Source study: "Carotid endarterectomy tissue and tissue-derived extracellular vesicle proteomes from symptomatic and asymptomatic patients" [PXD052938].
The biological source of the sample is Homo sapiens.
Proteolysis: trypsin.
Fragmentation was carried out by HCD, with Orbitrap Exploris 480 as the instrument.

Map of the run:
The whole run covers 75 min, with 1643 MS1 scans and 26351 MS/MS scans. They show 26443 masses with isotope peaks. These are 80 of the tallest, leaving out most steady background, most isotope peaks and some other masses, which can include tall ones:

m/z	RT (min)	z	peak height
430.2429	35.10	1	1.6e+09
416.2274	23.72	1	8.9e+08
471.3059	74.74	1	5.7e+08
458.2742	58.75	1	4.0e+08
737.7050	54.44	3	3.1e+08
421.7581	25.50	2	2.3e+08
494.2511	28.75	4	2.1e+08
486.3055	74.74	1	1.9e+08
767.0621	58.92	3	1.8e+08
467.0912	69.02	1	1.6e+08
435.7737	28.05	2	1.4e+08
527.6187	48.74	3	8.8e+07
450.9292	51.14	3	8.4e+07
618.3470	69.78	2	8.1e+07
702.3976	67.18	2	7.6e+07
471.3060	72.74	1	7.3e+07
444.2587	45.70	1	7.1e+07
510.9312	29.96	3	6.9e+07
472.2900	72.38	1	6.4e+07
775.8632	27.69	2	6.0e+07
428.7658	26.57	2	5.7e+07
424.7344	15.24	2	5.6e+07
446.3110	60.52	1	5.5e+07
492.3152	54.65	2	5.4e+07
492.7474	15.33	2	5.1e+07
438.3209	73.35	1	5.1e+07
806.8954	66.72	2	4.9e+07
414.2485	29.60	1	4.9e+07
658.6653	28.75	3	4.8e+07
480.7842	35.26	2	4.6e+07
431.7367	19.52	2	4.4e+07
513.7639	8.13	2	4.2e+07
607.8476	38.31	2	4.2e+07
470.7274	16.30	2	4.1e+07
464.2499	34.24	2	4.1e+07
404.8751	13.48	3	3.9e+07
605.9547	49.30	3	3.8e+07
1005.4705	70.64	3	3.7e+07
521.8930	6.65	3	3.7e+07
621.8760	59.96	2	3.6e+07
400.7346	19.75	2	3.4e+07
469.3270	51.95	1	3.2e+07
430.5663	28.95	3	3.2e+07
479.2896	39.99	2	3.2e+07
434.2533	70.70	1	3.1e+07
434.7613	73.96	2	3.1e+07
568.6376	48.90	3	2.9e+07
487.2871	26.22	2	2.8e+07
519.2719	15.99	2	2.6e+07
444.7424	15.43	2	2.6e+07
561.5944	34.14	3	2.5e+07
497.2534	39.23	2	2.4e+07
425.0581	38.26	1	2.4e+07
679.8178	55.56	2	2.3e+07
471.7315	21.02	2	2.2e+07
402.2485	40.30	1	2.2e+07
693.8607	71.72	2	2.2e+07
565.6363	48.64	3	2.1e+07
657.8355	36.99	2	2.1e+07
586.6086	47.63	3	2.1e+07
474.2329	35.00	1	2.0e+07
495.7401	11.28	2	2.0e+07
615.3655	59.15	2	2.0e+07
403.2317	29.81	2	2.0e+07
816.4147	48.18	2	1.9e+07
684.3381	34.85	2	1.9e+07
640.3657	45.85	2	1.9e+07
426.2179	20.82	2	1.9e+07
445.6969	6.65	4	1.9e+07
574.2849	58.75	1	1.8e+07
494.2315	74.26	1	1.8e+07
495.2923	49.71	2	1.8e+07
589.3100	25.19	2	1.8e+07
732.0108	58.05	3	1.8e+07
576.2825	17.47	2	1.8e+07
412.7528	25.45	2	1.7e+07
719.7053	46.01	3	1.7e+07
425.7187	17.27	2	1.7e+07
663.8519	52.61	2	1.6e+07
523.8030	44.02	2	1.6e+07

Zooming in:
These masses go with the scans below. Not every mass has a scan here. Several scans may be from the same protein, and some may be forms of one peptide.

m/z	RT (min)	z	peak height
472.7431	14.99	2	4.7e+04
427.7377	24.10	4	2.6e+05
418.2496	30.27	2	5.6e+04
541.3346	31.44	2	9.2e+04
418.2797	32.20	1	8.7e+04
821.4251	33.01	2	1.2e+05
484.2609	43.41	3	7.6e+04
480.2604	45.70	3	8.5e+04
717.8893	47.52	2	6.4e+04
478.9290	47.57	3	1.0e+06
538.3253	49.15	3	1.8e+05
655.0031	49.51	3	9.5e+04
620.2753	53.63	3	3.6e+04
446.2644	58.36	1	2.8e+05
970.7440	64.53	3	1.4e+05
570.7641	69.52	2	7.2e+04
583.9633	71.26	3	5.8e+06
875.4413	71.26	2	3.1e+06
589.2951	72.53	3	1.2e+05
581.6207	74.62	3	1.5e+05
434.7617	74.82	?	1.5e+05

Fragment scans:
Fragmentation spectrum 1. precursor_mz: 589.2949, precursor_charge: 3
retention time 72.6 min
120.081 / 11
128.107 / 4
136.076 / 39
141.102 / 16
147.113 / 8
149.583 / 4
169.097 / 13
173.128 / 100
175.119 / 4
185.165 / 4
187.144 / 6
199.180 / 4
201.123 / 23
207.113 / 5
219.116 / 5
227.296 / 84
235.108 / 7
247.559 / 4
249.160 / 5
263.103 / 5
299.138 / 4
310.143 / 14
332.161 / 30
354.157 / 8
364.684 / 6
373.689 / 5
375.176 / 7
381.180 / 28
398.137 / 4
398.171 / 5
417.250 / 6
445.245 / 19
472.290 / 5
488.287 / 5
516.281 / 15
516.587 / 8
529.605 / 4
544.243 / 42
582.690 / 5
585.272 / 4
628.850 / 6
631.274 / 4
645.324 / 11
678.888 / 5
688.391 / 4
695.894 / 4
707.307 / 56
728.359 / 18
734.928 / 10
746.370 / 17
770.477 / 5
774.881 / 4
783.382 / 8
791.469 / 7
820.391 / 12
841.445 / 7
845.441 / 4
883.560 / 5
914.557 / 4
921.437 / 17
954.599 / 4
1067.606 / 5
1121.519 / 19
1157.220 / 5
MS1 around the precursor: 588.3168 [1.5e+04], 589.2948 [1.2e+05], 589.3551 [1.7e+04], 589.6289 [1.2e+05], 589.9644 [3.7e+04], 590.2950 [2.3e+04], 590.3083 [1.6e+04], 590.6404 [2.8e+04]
Peak annotations: y1 at 147.113, y2 at 310.143, y3 at 381.180, y4 at 544.243, y5 at 707.307, y5^2 at 354.157, y6 at 820.391, y7 at 921.437, y9 at 1121.519, y13^2 at 783.382, b2 at 201.123, b8 at 845.441, a2 at 173.128, internal PA-CO at 141.102, internal PA at 169.097, internal AY-CO at 207.113, internal AY at 235.108, internal PAY at 332.161, internal YAM[+31.9898] at 398.137, internal YYA at 398.171, internal IPAY at 445.245, internal PAYLA at 516.281, internal PAYLAE at 645.324, imm(Y) at 136.076
Best match: SIPAYLAETLYYAM[+31.9898]K
Probability correct: 0.90
Competing matches: none close

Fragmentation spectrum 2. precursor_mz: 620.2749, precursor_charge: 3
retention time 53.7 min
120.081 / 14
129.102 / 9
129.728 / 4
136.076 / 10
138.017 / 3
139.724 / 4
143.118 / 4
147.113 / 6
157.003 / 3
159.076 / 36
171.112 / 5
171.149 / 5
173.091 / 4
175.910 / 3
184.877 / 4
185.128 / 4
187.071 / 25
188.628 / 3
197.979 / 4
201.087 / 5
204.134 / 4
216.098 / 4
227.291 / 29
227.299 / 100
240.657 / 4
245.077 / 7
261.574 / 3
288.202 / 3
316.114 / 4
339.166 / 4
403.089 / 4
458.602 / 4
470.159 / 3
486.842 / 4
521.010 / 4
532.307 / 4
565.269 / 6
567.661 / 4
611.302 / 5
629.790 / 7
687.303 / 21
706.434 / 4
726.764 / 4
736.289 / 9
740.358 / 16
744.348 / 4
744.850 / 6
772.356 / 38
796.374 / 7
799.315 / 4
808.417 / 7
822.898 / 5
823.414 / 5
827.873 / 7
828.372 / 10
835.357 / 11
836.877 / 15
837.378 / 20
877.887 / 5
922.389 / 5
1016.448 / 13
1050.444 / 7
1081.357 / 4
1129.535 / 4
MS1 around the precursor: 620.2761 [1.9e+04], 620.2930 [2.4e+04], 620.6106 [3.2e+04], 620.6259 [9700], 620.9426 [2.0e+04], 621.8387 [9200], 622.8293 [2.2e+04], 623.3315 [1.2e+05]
Peak annotations: y2 at 288.202, y8 at 1016.448, y9 at 1129.535, y9^2 at 565.269, y10^2 at 629.790, y11^2 at 687.303, y13^2 at 772.356, y14^2 at 836.877, b2 at 187.071, b3 at 316.114, y13-CH4SO^2 at 740.358, y14-H2O^2 at 827.873, y14-NH3^2 at 828.372, a2 at 159.076, y14^2 13C at 837.378
Best match: DAEGLDEIDHAEM[+15.9949]ELR
Probability correct: 0.90
Competing matches: none close

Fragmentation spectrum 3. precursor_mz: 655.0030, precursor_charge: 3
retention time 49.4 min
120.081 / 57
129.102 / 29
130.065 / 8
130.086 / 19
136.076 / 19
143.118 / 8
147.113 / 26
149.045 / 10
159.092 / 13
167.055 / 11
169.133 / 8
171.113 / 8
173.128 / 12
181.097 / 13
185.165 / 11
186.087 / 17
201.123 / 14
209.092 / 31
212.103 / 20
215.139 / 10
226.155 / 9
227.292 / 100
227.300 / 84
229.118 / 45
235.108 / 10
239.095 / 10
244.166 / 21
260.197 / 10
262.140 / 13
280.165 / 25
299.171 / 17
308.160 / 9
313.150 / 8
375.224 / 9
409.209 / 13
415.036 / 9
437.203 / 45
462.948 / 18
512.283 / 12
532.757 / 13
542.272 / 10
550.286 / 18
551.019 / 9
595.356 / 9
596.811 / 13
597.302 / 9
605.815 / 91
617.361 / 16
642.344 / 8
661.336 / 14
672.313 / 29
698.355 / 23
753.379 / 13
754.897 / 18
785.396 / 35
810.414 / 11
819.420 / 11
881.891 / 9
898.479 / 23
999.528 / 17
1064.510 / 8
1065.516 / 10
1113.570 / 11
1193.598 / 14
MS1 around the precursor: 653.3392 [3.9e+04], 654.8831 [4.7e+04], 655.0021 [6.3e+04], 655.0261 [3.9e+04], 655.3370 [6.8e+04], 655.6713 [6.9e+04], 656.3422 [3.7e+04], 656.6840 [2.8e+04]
Peak annotations: y1 at 147.113, y2 at 262.140, y3 at 375.224, y4 at 512.283, y5 at 672.313, y6 at 785.396, y7 at 898.479, y8 at 999.528, y9 at 1113.570, y10^2 at 605.815, y12^2 at 698.355, y13^2 at 754.897, y14^2 at 819.420, b7 at 753.379, b10 at 1065.516, y1-H2O at 129.102, y1-NH3 at 130.086, y10-NH3 at 1193.598, y10-H2O^2 at 596.811, y10-NH3^2 at 597.302, y11-NH3^2 at 661.336, y14-H2O^2 at 810.414, b2-H2O at 209.092, b3-H2O at 308.160, b4-H2O at 437.203, b5-H2O at 550.286, internal LG-CO at 143.118, internal LG at 171.113, internal GQ at 186.087, internal VE-CO at 201.123, internal PN at 212.103, internal TL at 215.139, internal VE at 229.118, internal LGQ at 299.171, internal PNT at 313.150
Best match: EPVELGQPNTLIC[+57.0215]HIDK
Probability correct: 0.99
Competing matches: none close

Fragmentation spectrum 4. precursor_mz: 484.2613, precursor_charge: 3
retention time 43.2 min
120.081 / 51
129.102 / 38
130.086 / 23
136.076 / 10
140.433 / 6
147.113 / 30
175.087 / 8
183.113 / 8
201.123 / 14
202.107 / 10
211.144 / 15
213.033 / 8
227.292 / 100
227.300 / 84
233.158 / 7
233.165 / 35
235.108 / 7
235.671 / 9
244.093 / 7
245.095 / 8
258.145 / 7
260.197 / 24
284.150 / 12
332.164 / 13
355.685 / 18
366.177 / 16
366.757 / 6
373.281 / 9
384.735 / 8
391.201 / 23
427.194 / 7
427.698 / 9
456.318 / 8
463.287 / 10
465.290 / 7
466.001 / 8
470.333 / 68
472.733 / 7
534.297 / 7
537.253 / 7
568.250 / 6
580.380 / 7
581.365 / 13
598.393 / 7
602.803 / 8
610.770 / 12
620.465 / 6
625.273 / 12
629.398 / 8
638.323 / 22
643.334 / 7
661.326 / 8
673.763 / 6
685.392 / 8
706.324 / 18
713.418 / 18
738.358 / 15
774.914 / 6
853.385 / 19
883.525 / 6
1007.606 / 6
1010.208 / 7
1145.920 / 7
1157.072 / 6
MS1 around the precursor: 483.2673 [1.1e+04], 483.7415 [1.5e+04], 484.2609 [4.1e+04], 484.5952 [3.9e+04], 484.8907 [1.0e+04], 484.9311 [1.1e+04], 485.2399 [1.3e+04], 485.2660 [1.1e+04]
Peak annotations: y1 at 147.113, y2 at 260.197, y3 at 373.281, y4 at 470.333, y4^2 at 235.671, y5 at 598.393, y6 at 713.418, y8 at 883.525, b3 at 366.177, b4 at 568.250, b5 at 625.273, b6 at 738.358, b7 at 853.385, b7^2 at 427.194, y1-H2O at 129.102, y1-NH3 at 130.086, y5-NH3 at 581.365, y9-H2O^2 at 534.297, a2 at 201.123
Best match: VEHW[+15.9949]GLDQPLLK
Probability correct: 0.75
Competing matches: none close

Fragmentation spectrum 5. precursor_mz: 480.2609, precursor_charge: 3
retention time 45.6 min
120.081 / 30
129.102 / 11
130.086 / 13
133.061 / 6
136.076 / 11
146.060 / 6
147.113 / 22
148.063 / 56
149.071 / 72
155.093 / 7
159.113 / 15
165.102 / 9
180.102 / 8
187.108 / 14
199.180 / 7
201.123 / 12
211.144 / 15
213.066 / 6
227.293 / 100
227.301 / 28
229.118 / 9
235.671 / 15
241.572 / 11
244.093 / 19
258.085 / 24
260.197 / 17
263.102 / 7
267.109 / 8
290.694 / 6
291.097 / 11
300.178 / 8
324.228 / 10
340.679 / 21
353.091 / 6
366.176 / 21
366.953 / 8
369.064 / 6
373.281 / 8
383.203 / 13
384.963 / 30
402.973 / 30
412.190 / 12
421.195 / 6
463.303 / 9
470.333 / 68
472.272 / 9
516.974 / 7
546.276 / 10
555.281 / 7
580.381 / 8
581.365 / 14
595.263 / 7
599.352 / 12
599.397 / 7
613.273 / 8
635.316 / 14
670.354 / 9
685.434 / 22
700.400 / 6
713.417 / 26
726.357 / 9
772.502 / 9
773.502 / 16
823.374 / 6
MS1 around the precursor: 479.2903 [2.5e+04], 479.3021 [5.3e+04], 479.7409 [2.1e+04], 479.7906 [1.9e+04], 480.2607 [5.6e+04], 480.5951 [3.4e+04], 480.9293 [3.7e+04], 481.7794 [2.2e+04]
Peak annotations: y1 at 147.113, y2 at 260.197, y3 at 373.281, y4 at 470.333, y4^2 at 235.671, y6 at 713.417, y11^2 at 670.354, b2 at 229.118, b3 at 366.176, b5 at 613.273, b6 at 726.357, b7^2 at 421.195, y1-H2O at 129.102, y1-NH3 at 130.086, y5-NH3 at 581.365, b5-H2O at 595.263, b7-H2O at 823.374, b7-H2O^2 at 412.190, a2 at 201.123, internal PLL at 324.228
Best match: VEHW[+3.9949]GLDQPLLK
Probability correct: 0.90
Competing matches: none close

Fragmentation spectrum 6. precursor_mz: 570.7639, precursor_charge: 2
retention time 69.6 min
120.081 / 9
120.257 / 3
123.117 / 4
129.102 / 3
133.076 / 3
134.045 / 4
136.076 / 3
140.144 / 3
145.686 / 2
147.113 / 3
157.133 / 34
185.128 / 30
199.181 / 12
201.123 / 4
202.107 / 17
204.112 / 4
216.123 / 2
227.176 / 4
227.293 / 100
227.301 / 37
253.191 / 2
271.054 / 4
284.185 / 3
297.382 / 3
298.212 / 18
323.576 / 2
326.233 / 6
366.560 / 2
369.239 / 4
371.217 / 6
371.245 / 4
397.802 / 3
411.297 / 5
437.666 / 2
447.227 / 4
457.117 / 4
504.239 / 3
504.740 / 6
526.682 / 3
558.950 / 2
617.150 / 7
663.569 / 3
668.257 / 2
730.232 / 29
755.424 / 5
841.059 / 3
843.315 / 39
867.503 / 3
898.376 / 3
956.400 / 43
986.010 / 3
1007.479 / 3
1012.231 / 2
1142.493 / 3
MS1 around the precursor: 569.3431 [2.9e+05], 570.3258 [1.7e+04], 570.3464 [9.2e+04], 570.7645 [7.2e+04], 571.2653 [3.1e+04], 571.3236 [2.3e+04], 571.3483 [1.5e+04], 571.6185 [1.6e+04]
Peak annotations: y1 at 134.045, y2 at 271.054, y4 at 457.117, y5 at 617.150, y6 at 730.232, y7 at 843.315, y8 at 956.400, b2 at 185.128, b3 at 298.212, b4 at 411.297, b9 at 1007.479, a2 at 157.133, internal LL-CO at 199.181, internal LL at 227.176
Best match: ALLLLC[+57.0215]GEDD with a sodium ion in place of a proton (+21.982 Da) (unlocalised)
Probability correct: 0.90
Competing matches: none close

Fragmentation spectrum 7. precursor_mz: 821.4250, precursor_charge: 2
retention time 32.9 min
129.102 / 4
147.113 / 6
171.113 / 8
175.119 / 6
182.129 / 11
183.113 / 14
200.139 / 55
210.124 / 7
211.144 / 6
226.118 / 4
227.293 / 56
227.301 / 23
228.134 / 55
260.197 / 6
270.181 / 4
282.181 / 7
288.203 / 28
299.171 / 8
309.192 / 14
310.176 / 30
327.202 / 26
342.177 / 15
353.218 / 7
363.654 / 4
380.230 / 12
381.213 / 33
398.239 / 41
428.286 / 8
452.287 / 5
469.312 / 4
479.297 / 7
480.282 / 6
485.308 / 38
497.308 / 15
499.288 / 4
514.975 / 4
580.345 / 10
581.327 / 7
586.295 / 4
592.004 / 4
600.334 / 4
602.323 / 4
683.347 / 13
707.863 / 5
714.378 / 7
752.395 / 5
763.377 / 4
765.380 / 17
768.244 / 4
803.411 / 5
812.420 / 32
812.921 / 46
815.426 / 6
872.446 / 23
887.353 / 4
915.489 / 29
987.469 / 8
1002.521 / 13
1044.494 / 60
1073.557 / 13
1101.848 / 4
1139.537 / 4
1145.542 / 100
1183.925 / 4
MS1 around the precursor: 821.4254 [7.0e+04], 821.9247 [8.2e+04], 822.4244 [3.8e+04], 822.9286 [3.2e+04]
Peak annotations: y1 at 147.113, y2 at 260.197, y4 at 428.286, y5 at 485.308, y6 at 600.334, y7 at 714.378, y8 at 815.426, y9 at 872.446, y10 at 987.469, y11 at 1044.494, y12 at 1145.542, y15^2 at 707.863, b2 at 228.134, b3 at 327.202, b4 at 398.239, b5 at 497.308, y1-H2O at 129.102, b2-H2O at 210.124, b3-H2O at 309.192, b3-NH3 at 310.176, b4-H2O at 380.230, b4-NH3 at 381.213, b5-H2O at 479.297, b5-NH3 at 480.282, b6-H2O at 580.345, b6-NH3 at 581.327, b8-H2O at 752.395, b12-H2O at 1139.537, a2 at 200.139, a5 at 469.312, prec-H2O^2 at 812.420, internal VA at 171.113, internal GPA at 226.118, internal VVA at 270.181, internal PAL at 282.181, prec-H2O^2 13C at 812.921
Best match: QVVAVTGDGTNDGPALK
Probability correct: 0.99
Competing matches: none close

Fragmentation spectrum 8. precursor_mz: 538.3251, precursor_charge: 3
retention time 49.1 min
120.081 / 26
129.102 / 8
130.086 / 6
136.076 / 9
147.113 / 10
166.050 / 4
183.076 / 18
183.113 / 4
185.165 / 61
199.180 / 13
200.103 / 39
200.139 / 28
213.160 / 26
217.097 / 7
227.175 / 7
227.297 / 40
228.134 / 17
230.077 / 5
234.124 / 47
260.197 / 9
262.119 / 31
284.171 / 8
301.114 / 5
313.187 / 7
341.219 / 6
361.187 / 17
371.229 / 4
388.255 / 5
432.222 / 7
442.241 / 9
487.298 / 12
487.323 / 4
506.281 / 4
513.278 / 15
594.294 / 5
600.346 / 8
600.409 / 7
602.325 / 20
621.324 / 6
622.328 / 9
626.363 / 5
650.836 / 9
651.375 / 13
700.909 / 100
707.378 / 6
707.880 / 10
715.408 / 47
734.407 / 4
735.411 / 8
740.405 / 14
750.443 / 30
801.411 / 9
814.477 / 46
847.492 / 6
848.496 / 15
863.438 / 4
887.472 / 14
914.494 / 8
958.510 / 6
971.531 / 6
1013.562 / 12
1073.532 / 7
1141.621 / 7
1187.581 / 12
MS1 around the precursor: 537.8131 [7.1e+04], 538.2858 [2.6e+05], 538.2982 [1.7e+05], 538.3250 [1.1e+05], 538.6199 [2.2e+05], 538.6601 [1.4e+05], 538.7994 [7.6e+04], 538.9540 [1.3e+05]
Peak annotations: y1 at 147.113, y2 at 260.197, y3 at 388.255, y4 at 487.323, y5 at 600.409, y11^2 at 651.375, y12^2 at 700.909, y13^2 at 750.443, b2 at 213.160, b9 at 1013.562, y1-H2O at 129.102, y1-NH3 at 130.086, y3-NH3 at 371.229, a2 at 185.165, internal LVQ at 341.219
Best match: IVVTRSEIDLVQIK
Probability correct: 0.99
Competing matches: none close
Looks chimeric with: AQIINDAFNLASAHK/3 at m/z 538.29, with b2 at 200.103, y2 at 284.171, b3 at 313.187, y4 at 442.241, y5 at 513.278, y6 at 626.363, y7 at 740.405, y8 at 887.472, y9 at 958.510, y10 at 1073.532, y11 at 1187.581

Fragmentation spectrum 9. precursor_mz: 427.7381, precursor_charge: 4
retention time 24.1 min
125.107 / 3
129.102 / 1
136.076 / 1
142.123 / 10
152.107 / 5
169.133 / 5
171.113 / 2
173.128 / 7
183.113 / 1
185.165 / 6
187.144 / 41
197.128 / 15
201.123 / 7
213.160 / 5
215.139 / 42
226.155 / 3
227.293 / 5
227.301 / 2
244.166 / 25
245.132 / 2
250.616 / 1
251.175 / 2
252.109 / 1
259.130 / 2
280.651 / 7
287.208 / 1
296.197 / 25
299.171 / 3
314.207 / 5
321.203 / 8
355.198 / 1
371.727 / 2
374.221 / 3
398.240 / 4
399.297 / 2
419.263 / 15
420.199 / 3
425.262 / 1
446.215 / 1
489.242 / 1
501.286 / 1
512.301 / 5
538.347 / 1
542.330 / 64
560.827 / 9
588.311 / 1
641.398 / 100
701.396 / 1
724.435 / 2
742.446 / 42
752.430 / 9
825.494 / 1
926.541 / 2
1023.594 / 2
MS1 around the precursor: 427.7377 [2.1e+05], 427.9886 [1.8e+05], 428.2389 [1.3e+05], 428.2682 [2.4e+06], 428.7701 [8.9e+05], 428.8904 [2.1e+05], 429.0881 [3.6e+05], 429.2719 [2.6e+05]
Peak annotations: y3 at 425.262, y4 at 538.347, y7 at 825.494, y8 at 926.541, y9 at 1023.594, y9^2 at 512.301, y10^2 at 560.827, y10^3 at 374.221, b4 at 420.199, b5^2 at 259.130, b5-NH3^2 at 250.616
Best match: APHNPAPPTSTVIHIR
Probability correct: 0.90
Competing matches: none close

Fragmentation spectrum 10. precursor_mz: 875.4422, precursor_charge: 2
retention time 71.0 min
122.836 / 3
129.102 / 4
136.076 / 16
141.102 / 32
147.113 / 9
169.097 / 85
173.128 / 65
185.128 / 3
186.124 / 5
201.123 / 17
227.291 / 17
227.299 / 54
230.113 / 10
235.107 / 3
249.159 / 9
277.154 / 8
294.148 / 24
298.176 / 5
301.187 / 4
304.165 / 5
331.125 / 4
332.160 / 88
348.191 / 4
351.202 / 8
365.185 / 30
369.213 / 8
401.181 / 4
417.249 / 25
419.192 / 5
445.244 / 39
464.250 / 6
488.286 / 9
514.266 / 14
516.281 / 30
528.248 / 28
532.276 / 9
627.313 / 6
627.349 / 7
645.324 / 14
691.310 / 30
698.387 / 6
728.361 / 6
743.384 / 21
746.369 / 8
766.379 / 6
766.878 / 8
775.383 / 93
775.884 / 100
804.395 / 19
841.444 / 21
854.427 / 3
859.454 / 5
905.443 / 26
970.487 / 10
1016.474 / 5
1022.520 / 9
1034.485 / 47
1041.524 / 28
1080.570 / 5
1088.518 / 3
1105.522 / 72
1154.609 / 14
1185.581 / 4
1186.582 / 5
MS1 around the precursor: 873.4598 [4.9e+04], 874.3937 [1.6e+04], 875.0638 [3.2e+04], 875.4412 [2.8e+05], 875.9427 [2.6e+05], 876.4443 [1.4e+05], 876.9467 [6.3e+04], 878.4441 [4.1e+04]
Compared with scan 1, the neutral mass is about 15.99 Da lighter. The peaks in common include scan 1's b2 and y1. Shifted by that mass: that scan's y2 to 294.148, y3 to 365.185, y4 to 528.248, y5 to 691.310, y6 to 804.395.
Peak annotations: y1 at 147.113, y2 at 294.148, y3 at 365.185, y4 at 528.248, y5 at 691.310, y6 at 804.395, y7 at 905.443, y8 at 1034.485, y9 at 1105.522, y13^2 at 775.383, b2 at 201.123, b3 at 298.176, b4 at 369.213, b5 at 532.276, y1-H2O at 129.102, y3-CH4SO at 301.187, y4-CH4SO at 464.250, y5-CH4SO at 627.313, y7-CH4SO at 841.444, y8-CH4SO at 970.487, y8-H2O at 1016.474, y9-CH4SO at 1041.524, y10-CH4SO at 1154.609, y13-CH4SO^2 at 743.384, y13-H2O^2 at 766.379, b4-H2O at 351.202, b5-H2O at 514.266, b6-H2O at 627.349, b7-H2O at 698.387, a2 at 173.128, internal PA-CO at 141.102, internal PA at 169.097, internal LA at 185.128, internal AY at 235.107, internal YL-CO at 249.159, internal YL at 277.154, internal PAY at 332.160, internal AYL at 348.191, internal IPAY at 445.244, internal PAYLA at 516.281, internal PAYLAE at 645.324, imm(Y) at 136.076, y13-H2O^2 13C at 766.878, y13^2 13C at 775.884
Best match: SIPAYLAETLYYAM[+15.9949]K
Probability correct: 0.99
Competing matches: none close

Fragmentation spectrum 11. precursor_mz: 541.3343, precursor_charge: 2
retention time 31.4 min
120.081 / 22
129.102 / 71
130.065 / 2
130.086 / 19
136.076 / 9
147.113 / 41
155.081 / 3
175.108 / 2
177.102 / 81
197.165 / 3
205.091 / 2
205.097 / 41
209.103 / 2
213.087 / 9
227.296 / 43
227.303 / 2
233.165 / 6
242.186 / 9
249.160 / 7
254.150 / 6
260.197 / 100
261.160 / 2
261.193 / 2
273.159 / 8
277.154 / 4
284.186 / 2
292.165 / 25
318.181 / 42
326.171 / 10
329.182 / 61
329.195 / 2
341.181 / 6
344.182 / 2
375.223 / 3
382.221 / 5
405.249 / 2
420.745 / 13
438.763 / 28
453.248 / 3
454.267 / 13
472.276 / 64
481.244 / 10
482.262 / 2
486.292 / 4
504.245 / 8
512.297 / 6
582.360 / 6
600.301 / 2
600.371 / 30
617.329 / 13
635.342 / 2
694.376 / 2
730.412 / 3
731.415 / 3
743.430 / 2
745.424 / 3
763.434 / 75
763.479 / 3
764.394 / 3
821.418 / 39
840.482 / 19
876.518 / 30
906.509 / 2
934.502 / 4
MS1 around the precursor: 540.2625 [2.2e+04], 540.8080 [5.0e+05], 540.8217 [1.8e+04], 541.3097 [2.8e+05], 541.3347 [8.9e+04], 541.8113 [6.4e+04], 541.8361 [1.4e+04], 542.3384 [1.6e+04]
Peak annotations: y1 at 147.113, y2 at 260.197, y4 at 486.292, y7 at 743.430, y8 at 840.482, y8^2 at 420.745, b2 at 242.186, y1-H2O at 129.102, y1-NH3 at 130.086
Best match: KIPSGLPELK
Probability correct: 0.99
Competing matches: none close
Looks chimeric with: GFIYKPDLK/2 at m/z 540.81, with b2 at 205.097, b3 at 318.181, y3 at 375.223, y4 at 472.276, b4 at 481.244, y5 at 600.371, y6 at 763.434, b7 at 821.418, y7 at 876.518, b8 at 934.502

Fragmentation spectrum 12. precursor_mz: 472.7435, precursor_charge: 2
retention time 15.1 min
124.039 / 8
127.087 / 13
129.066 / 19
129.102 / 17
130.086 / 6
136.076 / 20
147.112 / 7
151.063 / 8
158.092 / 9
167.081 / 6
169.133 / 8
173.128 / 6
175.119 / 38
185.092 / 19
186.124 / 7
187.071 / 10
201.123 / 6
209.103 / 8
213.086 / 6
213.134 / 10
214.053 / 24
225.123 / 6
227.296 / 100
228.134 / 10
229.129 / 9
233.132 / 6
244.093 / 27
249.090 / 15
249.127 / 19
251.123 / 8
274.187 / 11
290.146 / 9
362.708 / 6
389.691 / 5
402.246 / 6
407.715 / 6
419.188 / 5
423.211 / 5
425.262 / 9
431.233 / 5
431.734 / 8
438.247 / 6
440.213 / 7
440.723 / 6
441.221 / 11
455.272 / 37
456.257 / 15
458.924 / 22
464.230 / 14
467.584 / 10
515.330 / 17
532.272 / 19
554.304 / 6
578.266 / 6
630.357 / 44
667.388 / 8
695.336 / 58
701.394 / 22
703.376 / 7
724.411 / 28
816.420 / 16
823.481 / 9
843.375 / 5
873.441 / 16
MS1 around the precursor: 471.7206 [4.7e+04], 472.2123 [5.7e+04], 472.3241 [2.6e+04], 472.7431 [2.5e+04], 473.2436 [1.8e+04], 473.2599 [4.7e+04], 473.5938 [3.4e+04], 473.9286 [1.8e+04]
Peak annotations: y1 at 175.119, y2 at 274.187, y3 at 402.246, y4 at 515.330, y5 at 630.357, y6 at 701.394, y7 at 816.420, y8 at 873.441, b2 at 129.066, b3 at 244.093, y1-NH3 at 158.092, prec-NH3^2 at 464.230
Best match: AGDADLQVR
Probability correct: 0.99
Competing matches: none close

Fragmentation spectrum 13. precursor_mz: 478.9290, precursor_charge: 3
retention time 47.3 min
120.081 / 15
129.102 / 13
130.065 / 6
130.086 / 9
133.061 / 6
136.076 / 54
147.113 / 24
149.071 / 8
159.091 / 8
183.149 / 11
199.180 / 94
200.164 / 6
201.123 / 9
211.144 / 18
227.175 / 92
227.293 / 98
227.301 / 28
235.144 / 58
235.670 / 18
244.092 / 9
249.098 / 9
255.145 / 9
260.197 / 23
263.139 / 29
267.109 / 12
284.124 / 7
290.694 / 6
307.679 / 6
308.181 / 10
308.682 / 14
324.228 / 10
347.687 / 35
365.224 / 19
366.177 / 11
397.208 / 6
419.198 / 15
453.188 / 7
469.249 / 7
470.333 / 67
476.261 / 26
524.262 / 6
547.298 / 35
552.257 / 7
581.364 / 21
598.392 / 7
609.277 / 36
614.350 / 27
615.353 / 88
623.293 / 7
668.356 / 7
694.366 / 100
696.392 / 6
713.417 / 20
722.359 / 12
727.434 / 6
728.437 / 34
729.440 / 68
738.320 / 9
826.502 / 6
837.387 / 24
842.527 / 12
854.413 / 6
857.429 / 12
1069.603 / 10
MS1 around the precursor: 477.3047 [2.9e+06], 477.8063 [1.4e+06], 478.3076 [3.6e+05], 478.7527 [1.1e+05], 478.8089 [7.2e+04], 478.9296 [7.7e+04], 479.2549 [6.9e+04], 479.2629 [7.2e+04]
Relative to scan 5, this peptide measures about 4.00 Da lighter. Shared peaks include that scan's b3, y1, y2, y4, y4^2 and y6. Shifted by that mass, divided by the ion's charge: scan 5's b5 to 609.277, b6 to 722.359, b7^2 to 419.198, y11^2 to 668.356.
Peak annotations: y1 at 147.113, y2 at 260.197, y4 at 470.333, y4^2 at 235.670, y5 at 598.392, y6 at 713.417, y7 at 826.502, y9 at 1069.603, y11^2 at 668.356, b3 at 366.177, b4 at 552.257, b5 at 609.277, b6 at 722.359, b7 at 837.387, b7^2 at 419.198, y1-H2O at 129.102, y1-NH3 at 130.086, y5-NH3 at 581.364, y6-NH3 at 696.392, a2 at 201.123, a4 at 524.262, a6 at 694.366, internal PLL at 324.228, internal EHW at 453.188, imm(W) at 159.091
Best match: VEHWGLDQPLLK
Probability correct: 0.99
Competing matches: none close

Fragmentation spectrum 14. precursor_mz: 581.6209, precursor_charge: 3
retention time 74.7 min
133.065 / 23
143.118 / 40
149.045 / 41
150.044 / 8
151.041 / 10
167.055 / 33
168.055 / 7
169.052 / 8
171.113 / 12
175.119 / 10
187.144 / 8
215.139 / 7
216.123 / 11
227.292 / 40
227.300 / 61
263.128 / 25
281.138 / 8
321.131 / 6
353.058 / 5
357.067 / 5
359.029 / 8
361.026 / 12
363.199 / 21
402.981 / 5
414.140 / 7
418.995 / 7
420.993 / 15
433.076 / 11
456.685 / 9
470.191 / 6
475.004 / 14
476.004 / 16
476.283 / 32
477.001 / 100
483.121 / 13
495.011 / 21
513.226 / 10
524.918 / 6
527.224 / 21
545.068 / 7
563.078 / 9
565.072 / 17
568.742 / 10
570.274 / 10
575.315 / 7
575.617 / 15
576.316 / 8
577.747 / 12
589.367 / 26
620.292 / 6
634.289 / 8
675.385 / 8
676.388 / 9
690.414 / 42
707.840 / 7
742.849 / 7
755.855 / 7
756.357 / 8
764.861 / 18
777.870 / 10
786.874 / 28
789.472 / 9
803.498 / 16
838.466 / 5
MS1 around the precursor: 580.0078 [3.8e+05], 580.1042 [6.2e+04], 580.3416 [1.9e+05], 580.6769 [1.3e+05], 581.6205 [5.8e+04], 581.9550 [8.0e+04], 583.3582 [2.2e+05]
Peak annotations: y1 at 175.119, y3 at 363.199, y4 at 476.283, y5 at 589.367, y6 at 690.414, y7 at 803.498, y12^2 at 707.840, y14^2 at 786.874, y14^3 at 524.918, b2 at 171.113, y14-H2O^2 at 777.870, a2 at 143.118, prec-H2O^3 at 575.617
Best match: GLGTDEESILTLLTSR with a calcium ion in place of two protons (+37.947 Da); the site is not settled
Probability correct: 0.90
Competing matches: none close

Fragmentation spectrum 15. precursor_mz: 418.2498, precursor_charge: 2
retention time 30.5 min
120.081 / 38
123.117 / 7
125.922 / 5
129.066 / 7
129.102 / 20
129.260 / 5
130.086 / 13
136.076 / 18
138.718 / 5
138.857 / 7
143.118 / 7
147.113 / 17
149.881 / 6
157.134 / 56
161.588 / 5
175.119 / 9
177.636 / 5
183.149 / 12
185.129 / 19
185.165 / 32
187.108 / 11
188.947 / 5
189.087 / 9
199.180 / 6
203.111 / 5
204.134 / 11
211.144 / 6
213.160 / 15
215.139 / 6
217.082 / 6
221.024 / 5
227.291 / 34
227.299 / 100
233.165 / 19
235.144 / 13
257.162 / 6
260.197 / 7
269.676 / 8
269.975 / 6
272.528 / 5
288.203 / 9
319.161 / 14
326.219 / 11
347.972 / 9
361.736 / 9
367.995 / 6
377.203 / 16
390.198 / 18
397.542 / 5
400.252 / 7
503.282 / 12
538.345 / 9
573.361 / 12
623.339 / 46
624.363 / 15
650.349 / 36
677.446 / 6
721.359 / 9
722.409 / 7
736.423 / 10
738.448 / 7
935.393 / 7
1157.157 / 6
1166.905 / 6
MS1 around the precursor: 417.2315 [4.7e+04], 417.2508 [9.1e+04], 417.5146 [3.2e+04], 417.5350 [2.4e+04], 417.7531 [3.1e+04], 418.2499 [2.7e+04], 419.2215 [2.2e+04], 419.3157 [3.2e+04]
Peak annotations: none made
Best match: no peptide assigned

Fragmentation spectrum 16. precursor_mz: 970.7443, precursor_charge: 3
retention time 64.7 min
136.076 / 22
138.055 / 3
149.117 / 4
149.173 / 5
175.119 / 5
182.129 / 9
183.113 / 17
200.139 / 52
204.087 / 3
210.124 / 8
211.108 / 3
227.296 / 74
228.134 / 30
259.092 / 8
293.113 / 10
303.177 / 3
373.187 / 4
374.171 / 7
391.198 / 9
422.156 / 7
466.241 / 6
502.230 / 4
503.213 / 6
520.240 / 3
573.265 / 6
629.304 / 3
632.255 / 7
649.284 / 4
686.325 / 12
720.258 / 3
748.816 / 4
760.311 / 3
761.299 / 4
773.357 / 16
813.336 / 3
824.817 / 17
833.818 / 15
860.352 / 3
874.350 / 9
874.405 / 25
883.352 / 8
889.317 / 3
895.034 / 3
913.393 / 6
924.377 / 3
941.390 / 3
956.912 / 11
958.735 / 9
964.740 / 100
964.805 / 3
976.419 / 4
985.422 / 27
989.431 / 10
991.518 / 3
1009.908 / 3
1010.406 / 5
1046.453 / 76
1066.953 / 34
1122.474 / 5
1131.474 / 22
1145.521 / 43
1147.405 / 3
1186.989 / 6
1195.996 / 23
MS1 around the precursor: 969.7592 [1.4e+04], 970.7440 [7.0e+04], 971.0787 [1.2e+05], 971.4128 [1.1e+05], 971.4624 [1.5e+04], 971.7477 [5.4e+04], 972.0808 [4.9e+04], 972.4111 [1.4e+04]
Peak annotations: y1 at 175.119, y2 at 303.177, y3 at 466.241, y4 at 629.304, y5 at 686.325, y6 at 773.357, y7 at 874.405, y8 at 989.431, y9 at 1046.453, y10 at 1145.521, y10^2 at 573.265, y13^2 at 748.816, y14^2 at 813.336, y16^2 at 913.393, y17^2 at 956.912, y18^2 at 985.422, y19^2 at 1066.953, y20^2 at 1131.474, y21^2 at 1195.996, y23^3 at 895.034, b2 at 228.134, b3 at 391.198, b4 at 520.240, b5 at 649.284, b7 at 941.390, y18-H2O^2 at 976.419, y20-H2O^2 at 1122.474, y21-H2O^2 at 1186.989, b2-H2O at 210.124, b2-NH3 at 211.108, b3-H2O at 373.187, b3-NH3 at 374.171, b4-H2O at 502.230, b4-NH3 at 503.213, b5-NH3 at 632.255, b6-H2O at 760.311, b6-NH3 at 761.299, a2 at 200.139, prec-H2O^3 at 964.740, internal EE at 259.092, internal YE at 293.113, internal YEE at 422.156, imm(Y) at 136.076
Best match: QVYEEEYGSSLEDDVVGDTSGYYQR and a sodium ion in place of a proton (+21.982 Da), position not fixed by the fragments
Probability correct: 0.90
Competing matches: none close

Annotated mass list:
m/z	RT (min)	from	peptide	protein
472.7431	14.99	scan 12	AGDADLQVR	CHST14
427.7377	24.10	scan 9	APHNPAPPTSTVIHIR	IFITM3
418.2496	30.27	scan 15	unknown	-
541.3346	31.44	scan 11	KIPSGLPELK	ASPN
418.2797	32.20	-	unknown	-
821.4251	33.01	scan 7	QVVAVTGDGTNDGPALK	ATP2B4 (or a close relative)
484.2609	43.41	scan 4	VEHW[+15.9949]GLDQPLLK (uncertain)	HLA-DPA1, if the peptide is right
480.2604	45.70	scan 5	VEHW[+3.9949]GLDQPLLK	HLA-DPA1
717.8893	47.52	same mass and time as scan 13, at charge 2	VEHWGLDQPLLK	HLA-DPA1
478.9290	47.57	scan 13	VEHWGLDQPLLK	HLA-DPA1
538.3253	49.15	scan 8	IVVTRSEIDLVQIK	ANXA7
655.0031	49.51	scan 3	EPVELGQPNTLIC[+57.0215]HIDK	HLA-DPA1
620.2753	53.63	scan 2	DAEGLDEIDHAEM[+15.9949]ELR	ATP2B4
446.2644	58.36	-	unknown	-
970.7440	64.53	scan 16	QVYEEEYGSSLEDDVVGDTSGYYQR, carrying a sodium ion in place of a proton (+21.982 Da) at an undetermined site	ANXA5
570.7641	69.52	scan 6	ALLLLC[+57.0215]GEDD and a sodium ion in place of a proton (+21.982 Da), position not fixed by the fragments	ANXA5
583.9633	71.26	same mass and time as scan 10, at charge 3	SIPAYLAETLYYAM[+15.9949]K	ANXA5
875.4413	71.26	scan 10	SIPAYLAETLYYAM[+15.9949]K	ANXA5
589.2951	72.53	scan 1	SIPAYLAETLYYAM[+31.9898]K	ANXA5
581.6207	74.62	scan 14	GLGTDEESILTLLTSR plus a calcium ion in place of two protons (+37.947 Da), site not determined	ANXA5
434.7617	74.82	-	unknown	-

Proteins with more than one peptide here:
- Scans 1, 6, 10, 14 and 16: 4 peptides of Annexin A5 (ANXA5, P08758). These scans cover residues 30-45, 127-151, 246-260 and 311-320 of its 320 residues.
- Scans 2 and 7: 2 peptides of Plasma membrane calcium-transporting ATPase 4 (ATP2B4, P23634). These scans cover residues 778-794 and 1072-1087 of its 1241 residues. 1 of the peptides could also come from a close relative.
- Scans 3, 5 and 13: 2 peptides of HLA class II histocompatibility antigen, DP alpha 1 chain (HLA-DPA1, P20036). These scans cover residues 126-142 and 196-207 of its 260 residues. Scan 4 may belong here too.